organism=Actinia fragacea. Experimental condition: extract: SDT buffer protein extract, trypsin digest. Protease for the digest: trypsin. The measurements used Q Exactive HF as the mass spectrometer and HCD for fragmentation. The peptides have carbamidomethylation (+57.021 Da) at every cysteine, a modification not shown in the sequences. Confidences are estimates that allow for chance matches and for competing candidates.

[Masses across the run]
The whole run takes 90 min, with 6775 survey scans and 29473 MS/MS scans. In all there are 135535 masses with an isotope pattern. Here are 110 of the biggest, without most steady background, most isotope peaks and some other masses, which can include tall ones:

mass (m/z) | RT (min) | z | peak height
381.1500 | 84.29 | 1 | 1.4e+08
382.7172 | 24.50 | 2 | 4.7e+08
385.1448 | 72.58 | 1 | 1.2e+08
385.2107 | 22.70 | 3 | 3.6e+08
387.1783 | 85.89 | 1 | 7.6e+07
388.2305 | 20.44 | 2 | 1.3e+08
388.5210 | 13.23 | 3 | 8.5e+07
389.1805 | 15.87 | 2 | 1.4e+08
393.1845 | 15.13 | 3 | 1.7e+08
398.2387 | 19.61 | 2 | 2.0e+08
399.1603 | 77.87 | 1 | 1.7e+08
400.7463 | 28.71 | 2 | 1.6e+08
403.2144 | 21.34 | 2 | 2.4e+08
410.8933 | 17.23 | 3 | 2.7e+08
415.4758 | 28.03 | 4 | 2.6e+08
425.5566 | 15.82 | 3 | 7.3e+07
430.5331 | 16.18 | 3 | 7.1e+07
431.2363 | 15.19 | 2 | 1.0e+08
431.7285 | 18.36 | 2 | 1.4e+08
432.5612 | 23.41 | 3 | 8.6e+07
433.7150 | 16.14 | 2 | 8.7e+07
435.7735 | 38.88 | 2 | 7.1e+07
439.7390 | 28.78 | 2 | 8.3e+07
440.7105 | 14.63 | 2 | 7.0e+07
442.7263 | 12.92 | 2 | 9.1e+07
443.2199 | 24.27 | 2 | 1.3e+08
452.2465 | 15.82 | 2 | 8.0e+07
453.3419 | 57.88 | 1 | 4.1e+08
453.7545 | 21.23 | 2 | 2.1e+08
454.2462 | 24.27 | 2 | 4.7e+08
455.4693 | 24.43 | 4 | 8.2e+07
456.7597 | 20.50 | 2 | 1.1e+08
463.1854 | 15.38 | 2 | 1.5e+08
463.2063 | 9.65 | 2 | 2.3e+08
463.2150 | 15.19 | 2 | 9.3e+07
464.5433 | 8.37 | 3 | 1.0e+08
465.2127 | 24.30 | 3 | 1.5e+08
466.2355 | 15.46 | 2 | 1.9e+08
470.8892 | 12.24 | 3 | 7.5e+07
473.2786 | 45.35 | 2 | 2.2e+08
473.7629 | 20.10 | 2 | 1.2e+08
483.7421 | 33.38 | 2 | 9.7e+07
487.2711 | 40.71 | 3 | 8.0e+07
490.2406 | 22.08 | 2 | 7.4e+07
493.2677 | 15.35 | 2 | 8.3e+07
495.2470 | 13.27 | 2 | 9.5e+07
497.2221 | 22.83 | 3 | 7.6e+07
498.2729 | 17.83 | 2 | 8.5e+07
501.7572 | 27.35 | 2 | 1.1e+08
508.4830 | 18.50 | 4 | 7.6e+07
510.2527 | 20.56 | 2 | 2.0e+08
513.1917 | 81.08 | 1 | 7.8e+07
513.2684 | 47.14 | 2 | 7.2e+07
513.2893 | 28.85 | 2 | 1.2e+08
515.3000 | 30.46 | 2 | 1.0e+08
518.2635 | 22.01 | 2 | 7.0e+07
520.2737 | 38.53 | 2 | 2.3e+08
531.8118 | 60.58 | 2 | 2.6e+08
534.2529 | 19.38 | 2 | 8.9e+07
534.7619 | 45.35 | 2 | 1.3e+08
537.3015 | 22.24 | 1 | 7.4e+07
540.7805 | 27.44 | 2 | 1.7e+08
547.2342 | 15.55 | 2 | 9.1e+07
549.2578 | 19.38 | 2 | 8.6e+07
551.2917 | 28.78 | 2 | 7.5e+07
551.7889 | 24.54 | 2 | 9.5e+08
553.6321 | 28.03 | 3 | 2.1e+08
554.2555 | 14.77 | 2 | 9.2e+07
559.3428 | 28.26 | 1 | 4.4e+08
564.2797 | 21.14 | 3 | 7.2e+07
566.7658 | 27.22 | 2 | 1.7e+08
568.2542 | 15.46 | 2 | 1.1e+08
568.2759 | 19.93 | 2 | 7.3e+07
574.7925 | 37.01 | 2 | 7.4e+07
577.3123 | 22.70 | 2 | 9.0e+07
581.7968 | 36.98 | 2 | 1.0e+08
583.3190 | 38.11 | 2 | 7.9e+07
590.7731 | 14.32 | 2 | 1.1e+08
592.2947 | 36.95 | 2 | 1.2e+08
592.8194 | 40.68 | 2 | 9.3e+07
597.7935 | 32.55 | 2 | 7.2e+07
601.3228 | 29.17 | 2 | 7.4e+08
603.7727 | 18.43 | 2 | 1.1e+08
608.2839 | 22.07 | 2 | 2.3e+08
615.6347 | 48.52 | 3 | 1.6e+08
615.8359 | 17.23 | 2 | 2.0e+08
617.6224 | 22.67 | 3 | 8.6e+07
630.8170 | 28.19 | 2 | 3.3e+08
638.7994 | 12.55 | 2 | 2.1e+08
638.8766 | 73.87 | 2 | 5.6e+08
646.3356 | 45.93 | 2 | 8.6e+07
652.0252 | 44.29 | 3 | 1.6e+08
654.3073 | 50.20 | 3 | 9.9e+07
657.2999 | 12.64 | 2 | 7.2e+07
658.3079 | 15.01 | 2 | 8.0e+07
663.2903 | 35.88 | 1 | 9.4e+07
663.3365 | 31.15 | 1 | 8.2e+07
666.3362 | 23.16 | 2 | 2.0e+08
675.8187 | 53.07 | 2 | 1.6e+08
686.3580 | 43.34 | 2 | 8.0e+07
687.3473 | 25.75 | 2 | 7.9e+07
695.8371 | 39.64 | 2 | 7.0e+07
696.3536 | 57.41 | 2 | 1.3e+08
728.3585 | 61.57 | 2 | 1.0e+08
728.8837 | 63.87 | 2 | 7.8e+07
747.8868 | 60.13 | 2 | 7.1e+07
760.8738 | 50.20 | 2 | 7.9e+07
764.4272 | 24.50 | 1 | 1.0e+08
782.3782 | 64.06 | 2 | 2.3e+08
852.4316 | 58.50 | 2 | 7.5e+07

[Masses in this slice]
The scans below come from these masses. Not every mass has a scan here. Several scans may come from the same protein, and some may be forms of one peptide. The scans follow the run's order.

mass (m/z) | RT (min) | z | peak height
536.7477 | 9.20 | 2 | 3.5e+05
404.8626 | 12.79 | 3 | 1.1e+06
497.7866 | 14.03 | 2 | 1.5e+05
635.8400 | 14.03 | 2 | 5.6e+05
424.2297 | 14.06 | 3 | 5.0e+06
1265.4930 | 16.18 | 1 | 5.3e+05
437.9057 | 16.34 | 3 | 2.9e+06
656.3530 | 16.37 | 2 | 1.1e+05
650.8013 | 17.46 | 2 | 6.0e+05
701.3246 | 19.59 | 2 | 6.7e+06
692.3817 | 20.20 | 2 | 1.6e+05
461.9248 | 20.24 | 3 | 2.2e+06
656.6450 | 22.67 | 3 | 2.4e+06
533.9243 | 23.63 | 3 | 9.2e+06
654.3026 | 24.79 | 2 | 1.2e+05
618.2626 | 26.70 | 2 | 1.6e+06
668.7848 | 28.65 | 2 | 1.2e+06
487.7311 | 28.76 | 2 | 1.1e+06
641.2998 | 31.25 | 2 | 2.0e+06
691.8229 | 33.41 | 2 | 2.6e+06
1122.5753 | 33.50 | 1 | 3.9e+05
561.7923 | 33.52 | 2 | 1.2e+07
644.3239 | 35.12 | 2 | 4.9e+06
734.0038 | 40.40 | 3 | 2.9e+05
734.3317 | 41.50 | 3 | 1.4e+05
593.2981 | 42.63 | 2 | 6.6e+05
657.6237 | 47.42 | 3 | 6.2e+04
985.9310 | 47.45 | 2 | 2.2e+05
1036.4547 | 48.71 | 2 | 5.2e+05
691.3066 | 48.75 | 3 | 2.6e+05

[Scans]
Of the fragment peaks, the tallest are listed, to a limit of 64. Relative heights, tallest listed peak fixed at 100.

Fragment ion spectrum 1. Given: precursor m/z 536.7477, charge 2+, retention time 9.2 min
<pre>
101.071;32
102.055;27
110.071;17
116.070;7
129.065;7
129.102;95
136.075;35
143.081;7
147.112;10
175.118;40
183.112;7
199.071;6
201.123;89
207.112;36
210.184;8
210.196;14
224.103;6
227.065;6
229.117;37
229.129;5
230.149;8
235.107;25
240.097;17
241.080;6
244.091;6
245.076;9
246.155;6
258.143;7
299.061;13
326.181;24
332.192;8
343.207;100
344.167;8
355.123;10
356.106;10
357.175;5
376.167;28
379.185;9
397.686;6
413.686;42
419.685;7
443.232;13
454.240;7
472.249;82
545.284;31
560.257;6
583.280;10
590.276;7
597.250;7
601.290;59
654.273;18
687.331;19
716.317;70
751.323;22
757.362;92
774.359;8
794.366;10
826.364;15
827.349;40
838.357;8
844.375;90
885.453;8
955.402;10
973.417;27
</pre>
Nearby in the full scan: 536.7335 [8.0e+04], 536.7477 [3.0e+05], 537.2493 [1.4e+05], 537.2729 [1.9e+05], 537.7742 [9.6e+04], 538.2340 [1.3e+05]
Best match: VEQDEEPAR (prob. 99%)
Marked peaks: 101.07 = immonium Q, 102.06 = immonium E, 175.12 = y1, 201.12 = a2, 227.07 = internal DE-H2O, 229.12 = b2, 229.13 = y2-NH3, 244.09 = internal QD, 245.08 = internal DE, 246.16 = y2, 326.18 = y3-NH3, 343.21 = y3, 357.18 = b3, 413.69 = y7-H2O^2, 454.24 = y4-H2O, 472.25 = y4, 583.28 = y5-H2O, 601.29 = y5, 716.32 = y6, 826.36 = y7-H2O, 844.38 = y7, 955.40 = y8-H2O, 973.42 = y8

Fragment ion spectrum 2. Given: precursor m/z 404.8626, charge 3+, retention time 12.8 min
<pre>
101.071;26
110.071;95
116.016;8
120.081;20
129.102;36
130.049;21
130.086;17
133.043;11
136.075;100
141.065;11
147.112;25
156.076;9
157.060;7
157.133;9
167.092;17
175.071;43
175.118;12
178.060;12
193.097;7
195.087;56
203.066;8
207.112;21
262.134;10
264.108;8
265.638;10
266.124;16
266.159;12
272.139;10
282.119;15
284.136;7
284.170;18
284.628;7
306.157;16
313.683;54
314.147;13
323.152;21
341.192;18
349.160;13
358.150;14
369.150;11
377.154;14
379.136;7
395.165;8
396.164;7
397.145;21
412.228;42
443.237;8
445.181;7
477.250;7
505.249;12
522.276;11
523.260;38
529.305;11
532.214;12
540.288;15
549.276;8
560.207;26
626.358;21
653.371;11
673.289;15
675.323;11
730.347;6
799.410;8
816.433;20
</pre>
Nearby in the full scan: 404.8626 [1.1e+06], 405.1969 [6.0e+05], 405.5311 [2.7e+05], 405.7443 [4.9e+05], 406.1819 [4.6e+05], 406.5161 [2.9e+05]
Best match: DSGHYIQAGHK (prob. 99%)
Marked peaks: 101.07 = immonium Q, 110.07 = immonium H, 129.10 = y1-H2O, 130.09 = y1-NH3, 136.08 = immonium Y, 147.11 = y1, 167.09 = internal GH-CO, 175.07 = a2, 195.09 = internal GH, 203.07 = b2, 262.13 = y5-NH3^2, 264.11 = internal SGH-H2O, 266.12 = internal AGH, 266.16 = y2-H2O, 282.12 = internal SGH, 284.17 = y2, 341.19 = y3, 358.15 = internal GHY, 369.15 = a4, 379.14 = b4-H2O, 397.15 = b4, 412.23 = y4, 445.18 = internal SGHY, 477.25 = y8^2, 523.26 = y5-NH3, 532.21 = a5, 540.29 = y5, 549.28 = y10^2, 560.21 = b5, 653.37 = y6, 673.29 = b6, 799.41 = y7-NH3, 816.43 = y7

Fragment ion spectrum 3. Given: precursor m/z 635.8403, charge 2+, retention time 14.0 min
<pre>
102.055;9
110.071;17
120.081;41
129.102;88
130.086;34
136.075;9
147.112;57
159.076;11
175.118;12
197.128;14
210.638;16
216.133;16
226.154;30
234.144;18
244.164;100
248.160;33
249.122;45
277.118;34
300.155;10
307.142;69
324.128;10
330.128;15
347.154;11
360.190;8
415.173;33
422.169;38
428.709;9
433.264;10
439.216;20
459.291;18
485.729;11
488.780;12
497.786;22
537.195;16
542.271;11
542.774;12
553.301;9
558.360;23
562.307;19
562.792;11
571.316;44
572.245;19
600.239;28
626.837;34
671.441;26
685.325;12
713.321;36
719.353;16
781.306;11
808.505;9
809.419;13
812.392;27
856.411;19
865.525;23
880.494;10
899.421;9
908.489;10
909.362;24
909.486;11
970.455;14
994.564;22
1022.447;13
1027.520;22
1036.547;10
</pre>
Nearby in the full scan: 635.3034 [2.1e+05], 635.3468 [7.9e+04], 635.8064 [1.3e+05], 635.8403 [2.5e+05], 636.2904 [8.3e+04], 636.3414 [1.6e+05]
Best match: FEEGHLVSKPK (prob. 99%)
Marked peaks: 102.06 = immonium E, 110.07 = immonium H, 120.08 = immonium F, 129.10 = y1-H2O, 130.09 = y1-NH3, 147.11 = y1, 216.13 = internal SK, 226.15 = y2-H2O, 244.16 = y2, 249.12 = a2, 277.12 = b2, 324.13 = internal EGH, 433.26 = y8^2, 459.29 = y4, 488.78 = y9-H2O^2, 497.79 = y9^2, 553.30 = y10-H2O^2, 558.36 = y5, 562.31 = y10^2, 562.79 = b10^2, 572.25 = a5, 600.24 = b5, 626.84 = parent-H2O^2, 671.44 = y6, 685.33 = a6, 713.32 = b6, 808.51 = y7, 812.39 = b7, 865.53 = y8, 899.42 = b8, 994.56 = y9, 1027.52 = b9

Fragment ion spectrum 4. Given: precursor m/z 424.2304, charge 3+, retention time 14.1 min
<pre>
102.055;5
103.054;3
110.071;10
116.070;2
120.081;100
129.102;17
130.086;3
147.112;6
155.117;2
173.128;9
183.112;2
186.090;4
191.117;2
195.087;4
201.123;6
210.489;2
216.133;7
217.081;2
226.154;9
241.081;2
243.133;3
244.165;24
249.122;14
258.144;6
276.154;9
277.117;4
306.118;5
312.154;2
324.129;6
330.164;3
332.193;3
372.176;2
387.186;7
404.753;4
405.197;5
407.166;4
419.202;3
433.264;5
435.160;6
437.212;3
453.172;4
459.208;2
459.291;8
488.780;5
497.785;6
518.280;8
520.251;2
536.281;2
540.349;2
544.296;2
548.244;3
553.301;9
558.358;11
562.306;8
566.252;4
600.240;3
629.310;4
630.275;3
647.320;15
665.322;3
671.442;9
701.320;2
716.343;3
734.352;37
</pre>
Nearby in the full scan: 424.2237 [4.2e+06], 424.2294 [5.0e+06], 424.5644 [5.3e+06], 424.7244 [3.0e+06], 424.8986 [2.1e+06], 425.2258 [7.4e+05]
Same neutral mass as scan 3, at another charge and at about the same time. The peaks in common include that scan's y1, y2, y4, y5, y6, y8^2, y9^2 and y10^2.
Best match: FEEGHLVSKPK (prob. 99%)
Marked peaks: 102.06 = immonium E, 110.07 = immonium H, 120.08 = immonium F, 129.10 = y1-H2O, 130.09 = y1-NH3, 147.11 = y1, 195.09 = internal GH, 216.13 = internal SK, 226.15 = y2-H2O, 244.17 = y2, 249.12 = a2, 277.12 = b2, 306.12 = internal EGH-H2O, 324.13 = internal EGH, 332.19 = y9^3, 404.75 = y7^2, 433.26 = y8^2, 437.21 = internal EGHL, 453.17 = internal EEGH, 459.29 = y4, 488.78 = y9-H2O^2, 497.79 = y9^2, 540.35 = y5-H2O, 553.30 = y10-H2O^2, 558.36 = y5, 562.31 = y10^2, 600.24 = b5, 671.44 = y6

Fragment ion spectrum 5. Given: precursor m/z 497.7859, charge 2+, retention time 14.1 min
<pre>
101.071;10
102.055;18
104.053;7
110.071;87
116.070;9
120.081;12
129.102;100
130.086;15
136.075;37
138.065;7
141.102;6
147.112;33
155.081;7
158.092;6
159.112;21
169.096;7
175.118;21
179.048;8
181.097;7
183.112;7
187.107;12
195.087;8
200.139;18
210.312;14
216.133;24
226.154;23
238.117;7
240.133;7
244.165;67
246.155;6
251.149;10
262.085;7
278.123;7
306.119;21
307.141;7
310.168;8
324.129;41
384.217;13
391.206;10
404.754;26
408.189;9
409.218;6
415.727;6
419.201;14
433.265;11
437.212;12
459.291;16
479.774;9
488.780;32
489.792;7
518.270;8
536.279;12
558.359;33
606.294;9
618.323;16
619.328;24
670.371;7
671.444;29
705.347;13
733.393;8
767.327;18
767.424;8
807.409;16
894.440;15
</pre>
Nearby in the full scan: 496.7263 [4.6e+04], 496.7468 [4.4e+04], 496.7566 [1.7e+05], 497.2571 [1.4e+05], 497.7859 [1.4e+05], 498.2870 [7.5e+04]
Relative to scan 3, this peptide measures about 276.11 Da lighter. The two peak together, so the shorter may have broken off the longer in the ion source. The peaks in common include scan 3's y1, y2, y4, y5, y6 and y8^2. Moved by the same mass: scan 3's b5 to 324.13 (b3 here), b6 to 437.21 (b4 here), b7 to 536.28 (b5 here).
Best match: EGHLVSKPK (prob. 99%)
Marked peaks: 102.06 = a1, 110.07 = immonium H, 129.10 = y1-H2O, 130.09 = y1-NH3, 147.11 = y1, 159.11 = internal VS-CO, 169.10 = internal VS-H2O, 187.11 = internal VS, 195.09 = internal GH, 216.13 = internal SK, 226.15 = y2-H2O, 244.17 = y2, 251.15 = internal HL, 306.12 = b3-H2O, 324.13 = b3, 404.75 = y7^2, 409.22 = a4, 415.73 = b8-H2O^2, 419.20 = b4-H2O, 433.27 = y8^2, 437.21 = b4, 459.29 = y4, 488.78 = parent-H2O^2, 518.27 = b5-H2O, 536.28 = b5, 558.36 = y5, 671.44 = y6, 733.39 = b7-H2O

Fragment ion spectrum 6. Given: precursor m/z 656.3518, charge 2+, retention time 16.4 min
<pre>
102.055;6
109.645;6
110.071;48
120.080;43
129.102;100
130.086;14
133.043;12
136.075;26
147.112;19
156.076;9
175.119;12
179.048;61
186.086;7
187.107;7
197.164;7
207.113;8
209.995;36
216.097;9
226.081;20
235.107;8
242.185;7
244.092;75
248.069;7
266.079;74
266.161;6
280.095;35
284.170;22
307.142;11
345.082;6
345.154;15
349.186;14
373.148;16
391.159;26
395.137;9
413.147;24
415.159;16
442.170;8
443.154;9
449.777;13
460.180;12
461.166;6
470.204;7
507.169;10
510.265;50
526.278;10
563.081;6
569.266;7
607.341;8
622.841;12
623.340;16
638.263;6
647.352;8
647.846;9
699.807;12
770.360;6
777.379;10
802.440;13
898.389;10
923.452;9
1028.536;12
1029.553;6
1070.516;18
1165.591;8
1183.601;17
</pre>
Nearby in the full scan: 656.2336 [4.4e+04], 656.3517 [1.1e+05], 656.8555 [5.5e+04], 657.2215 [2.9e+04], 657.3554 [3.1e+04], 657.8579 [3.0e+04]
Best match: KLFEQGVPEHK (prob. 99%)
Marked peaks: 102.06 = immonium E, 110.07 = immonium H, 120.08 = immonium F, 129.10 = y1-H2O, 130.09 = y1-NH3, 147.11 = y1, 242.19 = b2, 266.16 = y2-H2O, 284.17 = y2, 510.27 = y4, 647.35 = parent-H2O^2, 647.85 = parent-NH3^2, 777.38 = y7-NH3, 802.44 = b7, 923.45 = y8, 1028.54 = b9, 1070.52 = y9, 1165.59 = b10, 1183.60 = y10

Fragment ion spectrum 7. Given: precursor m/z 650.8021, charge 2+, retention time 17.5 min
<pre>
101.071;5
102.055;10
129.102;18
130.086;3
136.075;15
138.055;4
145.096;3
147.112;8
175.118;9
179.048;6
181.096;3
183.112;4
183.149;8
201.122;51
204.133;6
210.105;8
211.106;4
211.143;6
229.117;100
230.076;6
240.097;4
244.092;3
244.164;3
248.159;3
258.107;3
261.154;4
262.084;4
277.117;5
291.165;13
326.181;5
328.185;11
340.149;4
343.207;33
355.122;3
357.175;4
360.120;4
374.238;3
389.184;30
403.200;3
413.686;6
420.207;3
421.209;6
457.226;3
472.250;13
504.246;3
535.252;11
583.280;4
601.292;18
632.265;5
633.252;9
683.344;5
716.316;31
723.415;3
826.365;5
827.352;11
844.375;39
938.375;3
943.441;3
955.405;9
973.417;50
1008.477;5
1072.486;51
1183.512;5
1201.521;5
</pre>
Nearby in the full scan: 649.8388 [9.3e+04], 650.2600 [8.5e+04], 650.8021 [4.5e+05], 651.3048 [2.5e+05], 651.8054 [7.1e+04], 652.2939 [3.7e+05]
Compared with scan 1, the neutral mass is about 228.11 Da heavier. The peaks in common include that scan's b2, y1, y3, y4, y5, y6, y7 and y8.
Best match: VEVEQDEEPAR (prob. 99%)
Marked peaks: 101.07 = immonium Q, 102.06 = immonium E, 175.12 = y1, 201.12 = a2, 211.11 = b2-H2O, 229.12 = b2, 240.10 = internal EQ-H2O, 244.09 = internal QD, 258.11 = internal EQ, 326.18 = y3-NH3, 328.19 = b3, 343.21 = y3, 357.18 = internal VEQ, 413.69 = y7-H2O^2, 457.23 = b4, 472.25 = y4, 583.28 = y5-H2O, 601.29 = y5, 716.32 = y6, 826.37 = y7-H2O, 827.35 = y7-NH3, 844.38 = y7, 955.41 = y8-H2O, 973.42 = y8, 1072.49 = y9, 1183.51 = y10-H2O, 1201.52 = y10

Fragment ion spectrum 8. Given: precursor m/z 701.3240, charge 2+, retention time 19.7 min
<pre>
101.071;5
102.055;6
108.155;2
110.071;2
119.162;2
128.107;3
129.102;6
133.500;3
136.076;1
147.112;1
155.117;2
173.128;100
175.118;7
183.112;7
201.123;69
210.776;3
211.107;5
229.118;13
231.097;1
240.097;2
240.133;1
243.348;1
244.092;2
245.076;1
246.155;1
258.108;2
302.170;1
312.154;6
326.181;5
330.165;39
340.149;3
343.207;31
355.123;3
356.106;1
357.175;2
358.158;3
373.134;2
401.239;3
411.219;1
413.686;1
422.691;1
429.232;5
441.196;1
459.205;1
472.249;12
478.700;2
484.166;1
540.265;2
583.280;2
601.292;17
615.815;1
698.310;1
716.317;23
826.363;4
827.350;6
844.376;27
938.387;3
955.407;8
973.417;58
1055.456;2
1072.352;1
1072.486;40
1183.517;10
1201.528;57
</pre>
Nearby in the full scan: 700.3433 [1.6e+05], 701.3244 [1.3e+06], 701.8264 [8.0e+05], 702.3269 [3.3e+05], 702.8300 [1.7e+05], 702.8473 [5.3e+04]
Compared with scan 7, the neutral mass is about 101.04 Da heavier. Shared peaks include that scan's y3, y4, y5, y6, y7, y8, y9 and y10. Shifted by that mass: that scan's b2 to 330.17 (b3 here), b3 to 429.23 (b4 here).
Best match: TVEVEQDEEPAR (prob. 99%)
Marked peaks: 101.07 = immonium Q, 102.06 = immonium E, 173.13 = a2, 175.12 = y1, 183.11 = b2-H2O, 201.12 = b2, 211.11 = internal VE-H2O, 229.12 = internal VE, 240.10 = internal EQ-H2O, 244.09 = internal QD, 245.08 = internal DE, 246.16 = y2, 258.11 = internal EQ, 302.17 = a3, 312.15 = b3-H2O, 326.18 = y3-NH3, 330.17 = b3, 340.15 = internal EVE-H2O, 343.21 = y3, 355.12 = internal EQD-H2O, 357.18 = internal VEQ, 358.16 = internal EVE, 373.13 = internal EQD, 401.24 = a4, 411.22 = b4-H2O, 413.69 = y7-H2O^2, 422.69 = y7^2, 429.23 = b4, 472.25 = y4, 478.70 = y8-NH3^2, 540.27 = b5-H2O, 583.28 = y5-H2O, 601.29 = y5, 698.31 = y6-H2O, 716.32 = y6, 826.36 = y7-H2O, 827.35 = y7-NH3, 844.38 = y7, 955.41 = y8-H2O, 973.42 = y8, 1055.46 = y9-NH3, 1072.49 = y9, 1183.52 = y10-H2O, 1201.53 = y10

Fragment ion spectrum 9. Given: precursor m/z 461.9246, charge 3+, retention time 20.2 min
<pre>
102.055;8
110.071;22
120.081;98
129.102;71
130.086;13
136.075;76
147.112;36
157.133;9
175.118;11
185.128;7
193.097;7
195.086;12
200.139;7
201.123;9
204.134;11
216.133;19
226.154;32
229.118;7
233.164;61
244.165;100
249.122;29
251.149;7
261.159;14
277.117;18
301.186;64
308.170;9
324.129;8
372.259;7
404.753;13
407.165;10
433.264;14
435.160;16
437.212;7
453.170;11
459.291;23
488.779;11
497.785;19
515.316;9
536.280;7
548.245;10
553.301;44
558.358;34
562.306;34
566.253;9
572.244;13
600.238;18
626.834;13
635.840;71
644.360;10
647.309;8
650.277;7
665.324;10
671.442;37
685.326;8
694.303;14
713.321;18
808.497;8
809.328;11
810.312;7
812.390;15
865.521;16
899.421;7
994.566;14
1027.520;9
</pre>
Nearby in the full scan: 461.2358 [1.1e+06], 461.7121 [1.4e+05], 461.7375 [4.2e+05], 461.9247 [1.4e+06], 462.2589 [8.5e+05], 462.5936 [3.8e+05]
Relative to scan 4, this peptide measures about 113.08 Da heavier. Recurring here: scan 4's y2, y4, y5, y6, y7^2, y8^2, y9^2 and y10^2. Shifted by that mass: that scan's b5 to 713.32 (b6 here).
Best match: IFEEGHLVSKPK (prob. 99%)
Marked peaks: 102.06 = immonium E, 110.07 = immonium H, 120.08 = immonium F, 129.10 = y1-H2O, 130.09 = y1-NH3, 147.11 = y1, 195.09 = internal GH, 216.13 = internal SK, 226.15 = y2-H2O, 233.16 = a2, 244.17 = y2, 249.12 = internal FE-CO, 251.15 = internal HL, 261.16 = b2, 277.12 = internal FE, 308.17 = internal GHL, 324.13 = internal EGH, 372.26 = y3, 404.75 = y7^2, 433.26 = y8^2, 437.21 = internal EGHL, 453.17 = internal EEGH, 459.29 = y4, 488.78 = y9-H2O^2, 497.79 = y9^2, 553.30 = y10-H2O^2, 558.36 = y5, 562.31 = y10^2, 626.83 = y11-H2O^2, 635.84 = y11^2, 671.44 = y6, 685.33 = a6, 713.32 = b6, 808.50 = y7, 865.52 = y8, 994.57 = y9

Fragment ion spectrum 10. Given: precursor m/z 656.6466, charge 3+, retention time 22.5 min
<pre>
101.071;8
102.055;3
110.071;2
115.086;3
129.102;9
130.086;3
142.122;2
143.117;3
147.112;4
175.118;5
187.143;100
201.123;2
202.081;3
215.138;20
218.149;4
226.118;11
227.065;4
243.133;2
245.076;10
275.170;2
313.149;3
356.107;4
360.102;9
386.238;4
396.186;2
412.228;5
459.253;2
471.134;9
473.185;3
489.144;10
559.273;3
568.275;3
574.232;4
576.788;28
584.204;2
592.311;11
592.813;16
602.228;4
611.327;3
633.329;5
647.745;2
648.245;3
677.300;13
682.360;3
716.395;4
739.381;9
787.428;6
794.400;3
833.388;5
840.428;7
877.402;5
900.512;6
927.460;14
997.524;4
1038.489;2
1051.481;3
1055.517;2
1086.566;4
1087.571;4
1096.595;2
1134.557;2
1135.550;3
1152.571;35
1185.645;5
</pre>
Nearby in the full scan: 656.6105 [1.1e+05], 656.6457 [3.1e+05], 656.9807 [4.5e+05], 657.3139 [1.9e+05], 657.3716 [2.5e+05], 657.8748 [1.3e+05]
Best match: no confident match

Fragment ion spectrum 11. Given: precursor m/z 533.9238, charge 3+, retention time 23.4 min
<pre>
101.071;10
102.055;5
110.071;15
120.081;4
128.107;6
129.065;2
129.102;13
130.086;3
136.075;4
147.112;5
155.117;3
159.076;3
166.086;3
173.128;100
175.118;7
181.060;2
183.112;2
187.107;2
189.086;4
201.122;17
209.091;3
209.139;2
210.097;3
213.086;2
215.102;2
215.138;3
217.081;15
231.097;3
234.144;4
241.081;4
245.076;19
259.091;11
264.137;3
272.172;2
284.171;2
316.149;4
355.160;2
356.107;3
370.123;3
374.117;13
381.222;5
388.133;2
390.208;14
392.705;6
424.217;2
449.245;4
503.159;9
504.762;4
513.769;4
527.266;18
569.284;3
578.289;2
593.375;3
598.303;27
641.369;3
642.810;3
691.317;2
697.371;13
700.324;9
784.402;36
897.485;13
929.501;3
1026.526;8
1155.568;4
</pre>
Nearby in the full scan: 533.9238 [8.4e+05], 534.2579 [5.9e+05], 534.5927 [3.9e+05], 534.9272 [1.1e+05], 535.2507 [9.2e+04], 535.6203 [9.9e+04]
Best match: unassigned

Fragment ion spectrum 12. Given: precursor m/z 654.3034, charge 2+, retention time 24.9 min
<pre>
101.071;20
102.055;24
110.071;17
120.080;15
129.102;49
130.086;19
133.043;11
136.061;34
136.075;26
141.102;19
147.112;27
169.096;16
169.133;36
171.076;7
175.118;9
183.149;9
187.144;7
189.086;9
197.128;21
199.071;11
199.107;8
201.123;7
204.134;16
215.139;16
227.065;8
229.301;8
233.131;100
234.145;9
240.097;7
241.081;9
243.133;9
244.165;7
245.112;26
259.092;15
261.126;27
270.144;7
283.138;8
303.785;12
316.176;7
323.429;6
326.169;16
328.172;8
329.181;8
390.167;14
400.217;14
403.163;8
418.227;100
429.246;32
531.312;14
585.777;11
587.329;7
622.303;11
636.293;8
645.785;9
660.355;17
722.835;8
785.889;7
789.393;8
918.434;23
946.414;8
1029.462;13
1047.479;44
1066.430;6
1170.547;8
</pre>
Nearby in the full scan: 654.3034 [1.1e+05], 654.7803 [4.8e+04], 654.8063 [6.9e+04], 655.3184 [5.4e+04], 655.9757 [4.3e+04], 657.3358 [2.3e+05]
Best match: M(ox)IEEEELPSSK (prob. 99%)
Marked peaks: 102.06 = immonium E, 129.10 = y1-H2O, 130.09 = y1-NH3, 147.11 = y1, 197.13 = b2-CH4SO, 233.13 = a2, 234.15 = y2, 261.13 = b2, 326.17 = b3-CH4SO, 390.17 = b3, 400.22 = y4-H2O, 418.23 = y4, 531.31 = y5, 622.30 = parent-CH4SO^2, 645.79 = parent-NH3^2, 660.36 = y6, 789.39 = y7, 918.43 = y8, 1029.46 = y9-H2O, 1047.48 = y9

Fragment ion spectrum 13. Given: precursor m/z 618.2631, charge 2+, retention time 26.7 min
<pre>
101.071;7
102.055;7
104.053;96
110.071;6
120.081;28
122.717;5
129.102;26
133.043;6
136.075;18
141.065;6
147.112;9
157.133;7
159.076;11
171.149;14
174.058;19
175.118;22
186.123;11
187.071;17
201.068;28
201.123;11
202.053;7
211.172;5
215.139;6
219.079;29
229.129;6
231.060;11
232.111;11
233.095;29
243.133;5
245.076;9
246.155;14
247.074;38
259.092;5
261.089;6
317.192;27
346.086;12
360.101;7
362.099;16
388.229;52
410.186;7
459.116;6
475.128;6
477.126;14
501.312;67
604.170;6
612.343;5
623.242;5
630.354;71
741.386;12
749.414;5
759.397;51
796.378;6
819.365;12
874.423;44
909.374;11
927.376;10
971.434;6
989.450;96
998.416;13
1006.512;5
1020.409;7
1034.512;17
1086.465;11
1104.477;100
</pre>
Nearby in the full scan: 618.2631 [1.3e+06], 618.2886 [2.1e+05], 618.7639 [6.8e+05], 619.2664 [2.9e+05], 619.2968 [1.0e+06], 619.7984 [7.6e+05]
Best match: MDDDEELAAAR (prob. 99%)
Marked peaks: 102.06 = immonium E, 104.05 = immonium M, 175.12 = y1, 215.14 = internal EL-CO, 219.08 = a2, 229.13 = y2-NH3, 231.06 = internal DD, 243.13 = internal EL, 245.08 = internal DE, 246.16 = y2, 247.07 = b2, 259.09 = internal EE, 317.19 = y3, 346.09 = internal DDD, 360.10 = internal DDE, 362.10 = b3, 388.23 = y4, 459.12 = b4-H2O, 475.13 = internal DDDE, 477.13 = b4, 501.31 = y5, 612.34 = y6-H2O, 630.35 = y6, 741.39 = y7-H2O, 759.40 = y7, 874.42 = y8, 971.43 = y9-H2O, 989.45 = y9, 1086.47 = y10-H2O, 1104.48 = y10

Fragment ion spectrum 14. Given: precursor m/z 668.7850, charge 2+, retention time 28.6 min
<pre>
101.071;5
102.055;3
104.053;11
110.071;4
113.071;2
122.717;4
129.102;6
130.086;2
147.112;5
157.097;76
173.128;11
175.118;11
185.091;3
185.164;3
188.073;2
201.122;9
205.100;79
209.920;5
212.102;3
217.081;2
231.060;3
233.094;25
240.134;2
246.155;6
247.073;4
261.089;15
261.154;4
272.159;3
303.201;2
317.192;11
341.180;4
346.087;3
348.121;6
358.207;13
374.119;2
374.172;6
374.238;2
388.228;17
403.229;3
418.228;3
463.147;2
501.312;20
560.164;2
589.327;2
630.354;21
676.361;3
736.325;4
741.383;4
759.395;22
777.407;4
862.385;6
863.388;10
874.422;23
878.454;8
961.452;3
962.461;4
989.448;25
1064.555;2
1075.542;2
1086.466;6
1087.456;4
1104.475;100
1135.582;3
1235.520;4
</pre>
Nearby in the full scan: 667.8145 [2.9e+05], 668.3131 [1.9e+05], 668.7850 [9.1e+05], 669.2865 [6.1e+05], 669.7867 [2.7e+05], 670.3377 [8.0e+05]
Relative to scan 13, this peptide measures about 101.04 Da heavier. Shared peaks include that scan's y3, y4, y5, y6, y7, y8, y9 and y10. Moved by the same mass: that scan's b2 to 348.12 (b3 here), b3 to 463.15 (b4 here).
Best match: TMDDDEELAAAR (prob. 99%)
Marked peaks: 102.06 = immonium E, 104.05 = immonium M, 175.12 = y1, 205.10 = a2, 231.06 = internal DD, 233.09 = b2, 246.16 = y2, 247.07 = internal MD, 317.19 = y3, 346.09 = internal DDD, 348.12 = b3, 374.12 = internal DEE, 388.23 = y4, 463.15 = b4, 501.31 = y5, 560.16 = b5-H2O, 630.35 = y6, 741.38 = y7-H2O, 759.40 = y7, 874.42 = y8, 989.45 = y9, 1086.47 = y10-H2O, 1087.46 = y10-NH3, 1104.48 = y10, 1235.52 = y11

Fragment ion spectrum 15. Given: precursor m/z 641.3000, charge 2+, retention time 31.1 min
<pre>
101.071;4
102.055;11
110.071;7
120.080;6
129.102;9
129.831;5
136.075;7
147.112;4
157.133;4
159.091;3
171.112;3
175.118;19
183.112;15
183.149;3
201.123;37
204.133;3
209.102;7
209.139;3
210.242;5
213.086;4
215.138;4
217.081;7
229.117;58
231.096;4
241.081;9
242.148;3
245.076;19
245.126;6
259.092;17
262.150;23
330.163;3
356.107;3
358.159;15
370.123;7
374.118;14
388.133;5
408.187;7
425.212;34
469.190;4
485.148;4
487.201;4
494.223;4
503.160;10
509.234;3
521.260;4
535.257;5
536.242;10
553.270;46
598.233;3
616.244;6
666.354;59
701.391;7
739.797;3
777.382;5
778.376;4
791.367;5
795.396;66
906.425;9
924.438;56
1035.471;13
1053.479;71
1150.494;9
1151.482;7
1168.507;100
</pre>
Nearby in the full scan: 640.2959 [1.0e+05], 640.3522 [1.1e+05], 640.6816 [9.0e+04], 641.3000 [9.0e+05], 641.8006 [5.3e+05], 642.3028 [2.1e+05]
Best match: IDEEELQYSR (prob. 99%)
Marked peaks: 101.07 = immonium Q, 102.06 = immonium E, 136.08 = immonium Y, 175.12 = y1, 201.12 = a2, 217.08 = internal DE-CO, 229.12 = b2, 231.10 = internal EE-CO, 241.08 = internal EE-H2O, 242.15 = internal LQ, 245.08 = internal DE, 245.13 = y2-NH3, 259.09 = internal EE, 262.15 = y2, 330.16 = a3, 356.11 = internal DEE-H2O, 358.16 = b3, 370.12 = internal EEE-H2O, 374.12 = internal DEE, 388.13 = internal EEE, 408.19 = y3-NH3, 425.21 = y3, 469.19 = b4-H2O, 487.20 = b4, 503.16 = internal DEEE, 535.26 = y4-H2O, 536.24 = y4-NH3, 553.27 = y4, 598.23 = b5-H2O, 616.24 = b5, 666.35 = y5, 777.38 = y6-H2O, 778.38 = y6-NH3, 795.40 = y6, 906.43 = y7-H2O, 924.44 = y7, 1035.47 = y8-H2O, 1053.48 = y8, 1150.49 = y9-H2O, 1151.48 = y9-NH3, 1168.51 = y9

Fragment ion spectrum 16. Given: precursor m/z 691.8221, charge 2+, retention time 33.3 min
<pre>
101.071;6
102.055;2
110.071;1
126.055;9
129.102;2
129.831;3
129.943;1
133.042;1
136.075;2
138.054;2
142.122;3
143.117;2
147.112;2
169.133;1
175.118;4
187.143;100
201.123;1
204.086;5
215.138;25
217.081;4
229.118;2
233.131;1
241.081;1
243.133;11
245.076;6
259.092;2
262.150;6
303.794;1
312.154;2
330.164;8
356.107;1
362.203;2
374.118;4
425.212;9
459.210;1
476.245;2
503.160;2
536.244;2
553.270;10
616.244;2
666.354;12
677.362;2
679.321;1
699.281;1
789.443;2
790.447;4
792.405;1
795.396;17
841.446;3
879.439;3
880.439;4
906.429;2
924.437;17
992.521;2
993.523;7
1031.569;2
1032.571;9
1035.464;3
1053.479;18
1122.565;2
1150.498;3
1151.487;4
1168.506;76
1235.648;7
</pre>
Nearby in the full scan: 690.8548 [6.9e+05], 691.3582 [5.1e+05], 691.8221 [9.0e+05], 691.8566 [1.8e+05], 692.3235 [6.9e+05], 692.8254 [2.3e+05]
Compared with scan 15, the neutral mass is about 101.04 Da heavier. The peaks in common include that scan's y2, y3, y4, y5, y6, y7, y8 and y9. Moved by the same mass: that scan's b2 to 330.16 (b3 here), b3 to 459.21 (b4 here).
Best match: TIDEEELQYSR (prob. 99%)
Marked peaks: 101.07 = immonium Q, 102.06 = immonium E, 136.08 = immonium Y, 175.12 = y1, 187.14 = a2, 201.12 = internal ID-CO, 215.14 = b2, 217.08 = internal DE-CO, 229.12 = internal ID, 241.08 = internal EE-H2O, 243.13 = internal EL, 245.08 = internal DE, 259.09 = internal EE, 262.15 = y2, 312.15 = b3-H2O, 330.16 = b3, 356.11 = internal DEE-H2O, 374.12 = internal DEE, 425.21 = y3, 459.21 = b4, 503.16 = internal DEEE, 536.24 = y4-NH3, 553.27 = y4, 666.35 = y5, 699.28 = b6-H2O, 795.40 = y6, 906.43 = y7-H2O, 924.44 = y7, 1035.46 = y8-H2O, 1053.48 = y8, 1150.50 = y9-H2O, 1151.49 = y9-NH3, 1168.51 = y9

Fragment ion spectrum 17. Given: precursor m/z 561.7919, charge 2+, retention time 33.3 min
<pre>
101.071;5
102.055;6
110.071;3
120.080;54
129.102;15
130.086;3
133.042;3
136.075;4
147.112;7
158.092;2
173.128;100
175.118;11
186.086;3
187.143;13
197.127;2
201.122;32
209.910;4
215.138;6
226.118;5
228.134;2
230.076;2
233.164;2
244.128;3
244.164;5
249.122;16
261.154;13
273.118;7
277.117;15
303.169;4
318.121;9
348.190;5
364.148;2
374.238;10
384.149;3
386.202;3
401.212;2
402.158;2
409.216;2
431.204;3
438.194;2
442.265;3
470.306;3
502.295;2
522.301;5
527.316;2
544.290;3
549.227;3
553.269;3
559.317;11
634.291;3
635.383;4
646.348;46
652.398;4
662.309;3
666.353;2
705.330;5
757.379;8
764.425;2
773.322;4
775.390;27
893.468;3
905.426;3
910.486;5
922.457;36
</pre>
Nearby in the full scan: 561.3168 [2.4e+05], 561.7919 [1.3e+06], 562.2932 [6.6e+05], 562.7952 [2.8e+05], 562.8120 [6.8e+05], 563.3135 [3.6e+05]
Best match: SLFESGQLNK (prob. 99%)
Marked peaks: 101.07 = immonium Q, 102.06 = immonium E, 120.08 = immonium F, 129.10 = y1-H2O, 130.09 = y1-NH3, 147.11 = y1, 158.09 = internal GQ-CO, 173.13 = a2, 186.09 = internal GQ, 201.12 = b2, 228.13 = internal LN, 244.13 = y2-NH3, 249.12 = internal FE-CO, 261.15 = y2, 273.12 = internal SGQ, 277.12 = internal FE, 348.19 = b3, 364.15 = internal FES, 374.24 = y3, 386.20 = internal SGQL, 402.16 = internal ESGQ, 502.30 = y4, 559.32 = y5, 646.35 = y6, 757.38 = y7-H2O, 775.39 = y7, 905.43 = y8-NH3, 922.46 = y8

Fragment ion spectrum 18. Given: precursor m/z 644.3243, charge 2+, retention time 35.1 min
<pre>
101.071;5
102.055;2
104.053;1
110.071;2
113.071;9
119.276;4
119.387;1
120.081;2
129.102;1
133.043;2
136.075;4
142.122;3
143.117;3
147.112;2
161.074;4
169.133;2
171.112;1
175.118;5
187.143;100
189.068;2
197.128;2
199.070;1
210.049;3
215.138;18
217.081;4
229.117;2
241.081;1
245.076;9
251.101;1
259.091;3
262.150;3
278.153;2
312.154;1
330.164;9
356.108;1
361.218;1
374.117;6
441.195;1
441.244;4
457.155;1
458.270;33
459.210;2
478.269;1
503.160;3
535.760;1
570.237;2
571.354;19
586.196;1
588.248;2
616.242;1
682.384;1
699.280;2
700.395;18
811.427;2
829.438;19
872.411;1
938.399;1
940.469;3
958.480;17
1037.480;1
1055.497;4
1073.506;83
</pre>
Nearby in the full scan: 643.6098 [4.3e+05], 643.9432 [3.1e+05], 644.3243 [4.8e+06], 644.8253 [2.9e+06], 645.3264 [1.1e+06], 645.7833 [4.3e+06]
Best match: no confident match

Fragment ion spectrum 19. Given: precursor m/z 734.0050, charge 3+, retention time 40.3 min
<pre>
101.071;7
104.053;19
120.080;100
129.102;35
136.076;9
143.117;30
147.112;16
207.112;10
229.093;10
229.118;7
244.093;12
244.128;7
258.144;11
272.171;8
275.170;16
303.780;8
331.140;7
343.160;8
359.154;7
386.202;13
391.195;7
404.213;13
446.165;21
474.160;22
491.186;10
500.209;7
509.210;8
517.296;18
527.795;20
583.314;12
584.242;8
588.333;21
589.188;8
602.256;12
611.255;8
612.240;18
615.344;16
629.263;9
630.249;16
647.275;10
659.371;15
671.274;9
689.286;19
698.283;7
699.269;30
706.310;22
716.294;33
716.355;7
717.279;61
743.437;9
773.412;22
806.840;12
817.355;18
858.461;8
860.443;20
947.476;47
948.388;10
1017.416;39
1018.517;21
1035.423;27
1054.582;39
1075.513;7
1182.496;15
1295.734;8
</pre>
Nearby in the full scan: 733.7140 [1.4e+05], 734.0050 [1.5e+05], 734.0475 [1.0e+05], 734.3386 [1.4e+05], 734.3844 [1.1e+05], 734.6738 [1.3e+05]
Best match: KTIDDEDMSFASSNAALEQK (prob. 99%)
Marked peaks: 101.07 = immonium Q, 104.05 = immonium M, 120.08 = immonium F, 129.10 = y1-H2O, 147.11 = y1, 229.12 = internal ID, 258.14 = y2-NH3, 275.17 = y2, 386.20 = y3-H2O, 404.21 = y3, 509.21 = b9-H2O^2, 517.30 = y4, 588.33 = y5, 659.37 = y6, 773.41 = y7, 806.84 = b15^2, 817.36 = b7, 860.44 = y8, 947.48 = y9, 948.39 = b8, 1017.42 = b9-H2O, 1018.52 = y10, 1035.42 = b9, 1182.50 = b10

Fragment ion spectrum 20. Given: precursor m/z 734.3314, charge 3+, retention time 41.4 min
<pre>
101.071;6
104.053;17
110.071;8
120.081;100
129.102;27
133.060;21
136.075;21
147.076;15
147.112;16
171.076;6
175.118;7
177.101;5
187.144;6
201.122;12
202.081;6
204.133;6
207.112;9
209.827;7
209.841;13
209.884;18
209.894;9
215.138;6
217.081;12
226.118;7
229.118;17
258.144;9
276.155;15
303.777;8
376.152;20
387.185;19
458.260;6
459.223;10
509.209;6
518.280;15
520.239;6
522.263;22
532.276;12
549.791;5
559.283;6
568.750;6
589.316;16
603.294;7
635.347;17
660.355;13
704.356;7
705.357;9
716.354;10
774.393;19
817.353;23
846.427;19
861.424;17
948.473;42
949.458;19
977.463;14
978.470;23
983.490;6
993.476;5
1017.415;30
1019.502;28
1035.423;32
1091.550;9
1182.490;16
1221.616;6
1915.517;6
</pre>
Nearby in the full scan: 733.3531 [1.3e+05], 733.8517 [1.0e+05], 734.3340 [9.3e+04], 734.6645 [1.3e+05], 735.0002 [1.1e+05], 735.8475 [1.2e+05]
Relative to scan 19, this peptide measures about 0.98 Da heavier. Recurring here: scan 19's b7, b9, b10 and y1. Shifted by that mass: that scan's y2 to 276.16, y4 to 518.28, y5 to 589.32, y6 to 660.36, y7 to 774.39.
Best match: KTIDDEDMSFASSNAALEQ(deam)K (prob. 99%)
Marked peaks: 104.05 = immonium M, 120.08 = immonium F, 129.10 = y1-H2O, 147.11 = y1, 187.14 = internal TI-CO, 201.12 = internal ID-CO, 202.08 = internal SN, 215.14 = internal TI, 229.12 = internal ID, 258.14 = y2-H2O, 276.16 = y2, 387.19 = y3-H2O, 458.26 = b4, 509.21 = b9-H2O^2, 518.28 = y4, 589.32 = y5, 660.36 = y6, 774.39 = y7, 817.35 = b7, 861.42 = y8, 1017.42 = b9-H2O, 1019.50 = y10, 1035.42 = b9, 1182.49 = b10

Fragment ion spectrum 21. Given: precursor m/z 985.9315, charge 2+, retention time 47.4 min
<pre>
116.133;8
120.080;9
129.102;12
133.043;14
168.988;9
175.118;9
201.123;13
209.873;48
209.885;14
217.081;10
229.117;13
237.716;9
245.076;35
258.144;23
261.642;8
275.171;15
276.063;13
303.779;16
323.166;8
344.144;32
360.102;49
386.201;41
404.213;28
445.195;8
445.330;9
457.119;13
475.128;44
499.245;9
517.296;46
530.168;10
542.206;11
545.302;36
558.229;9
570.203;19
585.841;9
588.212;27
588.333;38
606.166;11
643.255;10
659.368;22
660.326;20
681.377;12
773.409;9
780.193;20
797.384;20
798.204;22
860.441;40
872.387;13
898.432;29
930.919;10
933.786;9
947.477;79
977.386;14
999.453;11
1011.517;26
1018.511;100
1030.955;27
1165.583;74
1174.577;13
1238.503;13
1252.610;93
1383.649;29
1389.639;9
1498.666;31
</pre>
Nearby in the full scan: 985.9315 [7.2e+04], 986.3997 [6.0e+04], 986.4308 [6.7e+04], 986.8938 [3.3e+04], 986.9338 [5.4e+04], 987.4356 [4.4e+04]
Against scan 19, this peptide measures about 229.14 Da lighter. The peaks in common include that scan's y3, y4, y5, y6, y7, y8, y9 and y10. Shifted by that mass: scan 19's b7 to 588.21 (b5 here).
Best match: IDDEDMSFASSNAALEQK (prob. 99%)
Marked peaks: 120.08 = immonium F, 129.10 = y1-H2O, 201.12 = a2, 217.08 = internal DE-CO, 229.12 = b2, 245.08 = internal DE, 258.14 = y2-NH3, 275.17 = y2, 344.14 = b3, 360.10 = internal DDE, 386.20 = y3-H2O, 404.21 = y3, 475.13 = internal DDED, 517.30 = y4, 570.20 = b5-H2O, 588.21 = b5, 588.33 = y5, 659.37 = y6, 773.41 = y7, 860.44 = y8, 947.48 = y9, 1018.51 = y10, 1165.58 = y11, 1252.61 = y12, 1383.65 = y13, 1498.67 = y14

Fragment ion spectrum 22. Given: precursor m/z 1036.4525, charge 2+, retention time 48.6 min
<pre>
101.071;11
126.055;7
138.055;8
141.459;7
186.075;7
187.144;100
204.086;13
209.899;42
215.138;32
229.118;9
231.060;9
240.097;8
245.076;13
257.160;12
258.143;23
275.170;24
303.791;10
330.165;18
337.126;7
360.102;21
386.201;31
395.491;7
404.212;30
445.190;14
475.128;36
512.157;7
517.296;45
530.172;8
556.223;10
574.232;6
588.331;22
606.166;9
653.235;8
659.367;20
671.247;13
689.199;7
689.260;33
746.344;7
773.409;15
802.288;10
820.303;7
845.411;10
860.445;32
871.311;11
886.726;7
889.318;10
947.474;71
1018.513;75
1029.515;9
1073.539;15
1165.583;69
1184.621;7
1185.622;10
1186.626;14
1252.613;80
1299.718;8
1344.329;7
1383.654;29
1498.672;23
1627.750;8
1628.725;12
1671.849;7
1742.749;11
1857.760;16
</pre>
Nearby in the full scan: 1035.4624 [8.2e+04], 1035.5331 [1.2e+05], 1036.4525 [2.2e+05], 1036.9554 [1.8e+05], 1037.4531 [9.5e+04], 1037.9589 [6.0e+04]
Relative to scan 21, this peptide measures about 101.04 Da heavier. Recurring here: scan 21's y7, y8, y9, y10, y11, y12, y13 and y14. Shifted by that mass: scan 21's b2 to 330.17 (b3 here), b3 to 445.19 (b4 here), b5 to 689.26 (b6 here).
Best match: TIDDEDMSFASSNAALEQK (prob. 99%)
Marked peaks: 101.07 = immonium Q, 187.14 = a2, 215.14 = b2, 229.12 = internal ID, 231.06 = internal DD, 245.08 = internal DE, 257.16 = y2-H2O, 258.14 = y2-NH3, 275.17 = y2, 330.17 = b3, 360.10 = internal DDE, 386.20 = y3-H2O, 404.21 = y3, 445.19 = b4, 475.13 = internal DDED, 517.30 = y4, 556.22 = b5-H2O, 574.23 = b5, 588.33 = y5, 659.37 = y6, 671.25 = b6-H2O, 689.26 = b6, 773.41 = y7, 802.29 = b7-H2O, 820.30 = b7, 860.45 = y8, 889.32 = b8-H2O, 947.47 = y9, 1018.51 = y10, 1165.58 = y11, 1252.61 = y12, 1383.65 = y13, 1498.67 = y14, 1742.75 = y16, 1857.76 = y17

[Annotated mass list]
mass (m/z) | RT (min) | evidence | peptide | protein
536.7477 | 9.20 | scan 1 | VEQDEEPAR | Uncharacterized protein LOC116287130 isoform X1 (A0A6P8HAV6)
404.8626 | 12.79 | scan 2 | DSGHYIQAGHK | Uncharacterized protein LOC116287130 isoform X1 (A0A6P8HAV6)
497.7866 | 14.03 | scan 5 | EGHLVSKPK | Uncharacterized protein LOC116287130 isoform X1 (A0A6P8HAV6)
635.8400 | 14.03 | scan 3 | FEEGHLVSKPK | Uncharacterized protein LOC116287130 isoform X1 (A0A6P8HAV6)
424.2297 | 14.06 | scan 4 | FEEGHLVSKPK | Uncharacterized protein LOC116287130 isoform X1 (A0A6P8HAV6)
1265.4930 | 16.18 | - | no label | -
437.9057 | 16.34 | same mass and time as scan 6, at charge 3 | KLFEQGVPEHK | Uncharacterized protein LOC116287130 isoform X1 (A0A6P8HAV6)
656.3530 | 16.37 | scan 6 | KLFEQGVPEHK | Uncharacterized protein LOC116287130 isoform X1 (A0A6P8HAV6)
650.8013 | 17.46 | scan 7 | VEVEQDEEPAR | Uncharacterized protein LOC116287130 isoform X1 (A0A6P8HAV6)
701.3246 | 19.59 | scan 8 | TVEVEQDEEPAR | Uncharacterized protein LOC116287130 isoform X1 (A0A6P8HAV6)
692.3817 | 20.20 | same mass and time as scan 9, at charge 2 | IFEEGHLVSKPK | Uncharacterized protein LOC116287130 isoform X1 (A0A6P8HAV6)
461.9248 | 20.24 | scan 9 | IFEEGHLVSKPK | Uncharacterized protein LOC116287130 isoform X1 (A0A6P8HAV6)
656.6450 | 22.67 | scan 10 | no label | -
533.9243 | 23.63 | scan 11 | no label | -
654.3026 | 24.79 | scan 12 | M(ox)IEEEELPSSK | Uncharacterized protein LOC116287130 isoform X1 (A0A6P8HAV6)
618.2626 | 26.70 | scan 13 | MDDDEELAAAR | Uncharacterized protein LOC116287130 isoform X1 (A0A6P8HAV6)
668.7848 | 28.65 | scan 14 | TMDDDEELAAAR | Uncharacterized protein LOC116287130 isoform X1 (A0A6P8HAV6)
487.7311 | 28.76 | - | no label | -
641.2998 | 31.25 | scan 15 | IDEEELQYSR | Uncharacterized protein LOC116287130 isoform X1 (A0A6P8HAV6)
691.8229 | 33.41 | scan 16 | TIDEEELQYSR | Uncharacterized protein LOC116287130 isoform X1 (A0A6P8HAV6)
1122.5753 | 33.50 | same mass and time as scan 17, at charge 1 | SLFESGQLNK | Uncharacterized protein LOC116287130 isoform X1 (A0A6P8HAV6)
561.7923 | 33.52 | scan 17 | SLFESGQLNK | Uncharacterized protein LOC116287130 isoform X1 (A0A6P8HAV6)
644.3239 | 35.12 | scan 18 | no label | -
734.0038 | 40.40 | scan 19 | KTIDDEDMSFASSNAALEQK | Uncharacterized protein LOC116287130 isoform X1 (A0A6P8HAV6)
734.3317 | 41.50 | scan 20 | KTIDDEDMSFASSNAALEQ(deam)K | Uncharacterized protein LOC116287130 isoform X1 (A0A6P8HAV6)
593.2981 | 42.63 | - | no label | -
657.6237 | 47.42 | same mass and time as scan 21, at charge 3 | IDDEDMSFASSNAALEQK | Uncharacterized protein LOC116287130 isoform X1 (A0A6P8HAV6)
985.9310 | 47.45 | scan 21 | IDDEDMSFASSNAALEQK | Uncharacterized protein LOC116287130 isoform X1 (A0A6P8HAV6)
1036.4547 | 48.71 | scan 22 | TIDDEDMSFASSNAALEQK | Uncharacterized protein LOC116287130 isoform X1 (A0A6P8HAV6)
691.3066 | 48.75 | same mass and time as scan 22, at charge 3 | TIDDEDMSFASSNAALEQK | Uncharacterized protein LOC116287130 isoform X1 (A0A6P8HAV6)

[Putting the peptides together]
- Scans 1, 2, 3, 4, 5, 6, 7, 8, 9, 12, 13, 14, 15, 16, 17, 19, 20, 21 and 22: 17 peptides of Uncharacterized protein LOC116287130 isoform X1 (LOC116287130, A0A6P8HAV6, Actinia tenebrosa). These scans cover residues 481-490, 527-537, 548-558, 623-633, 641-651, 688-699, 708-719, 788-807 and 836-847 of its 892 residues.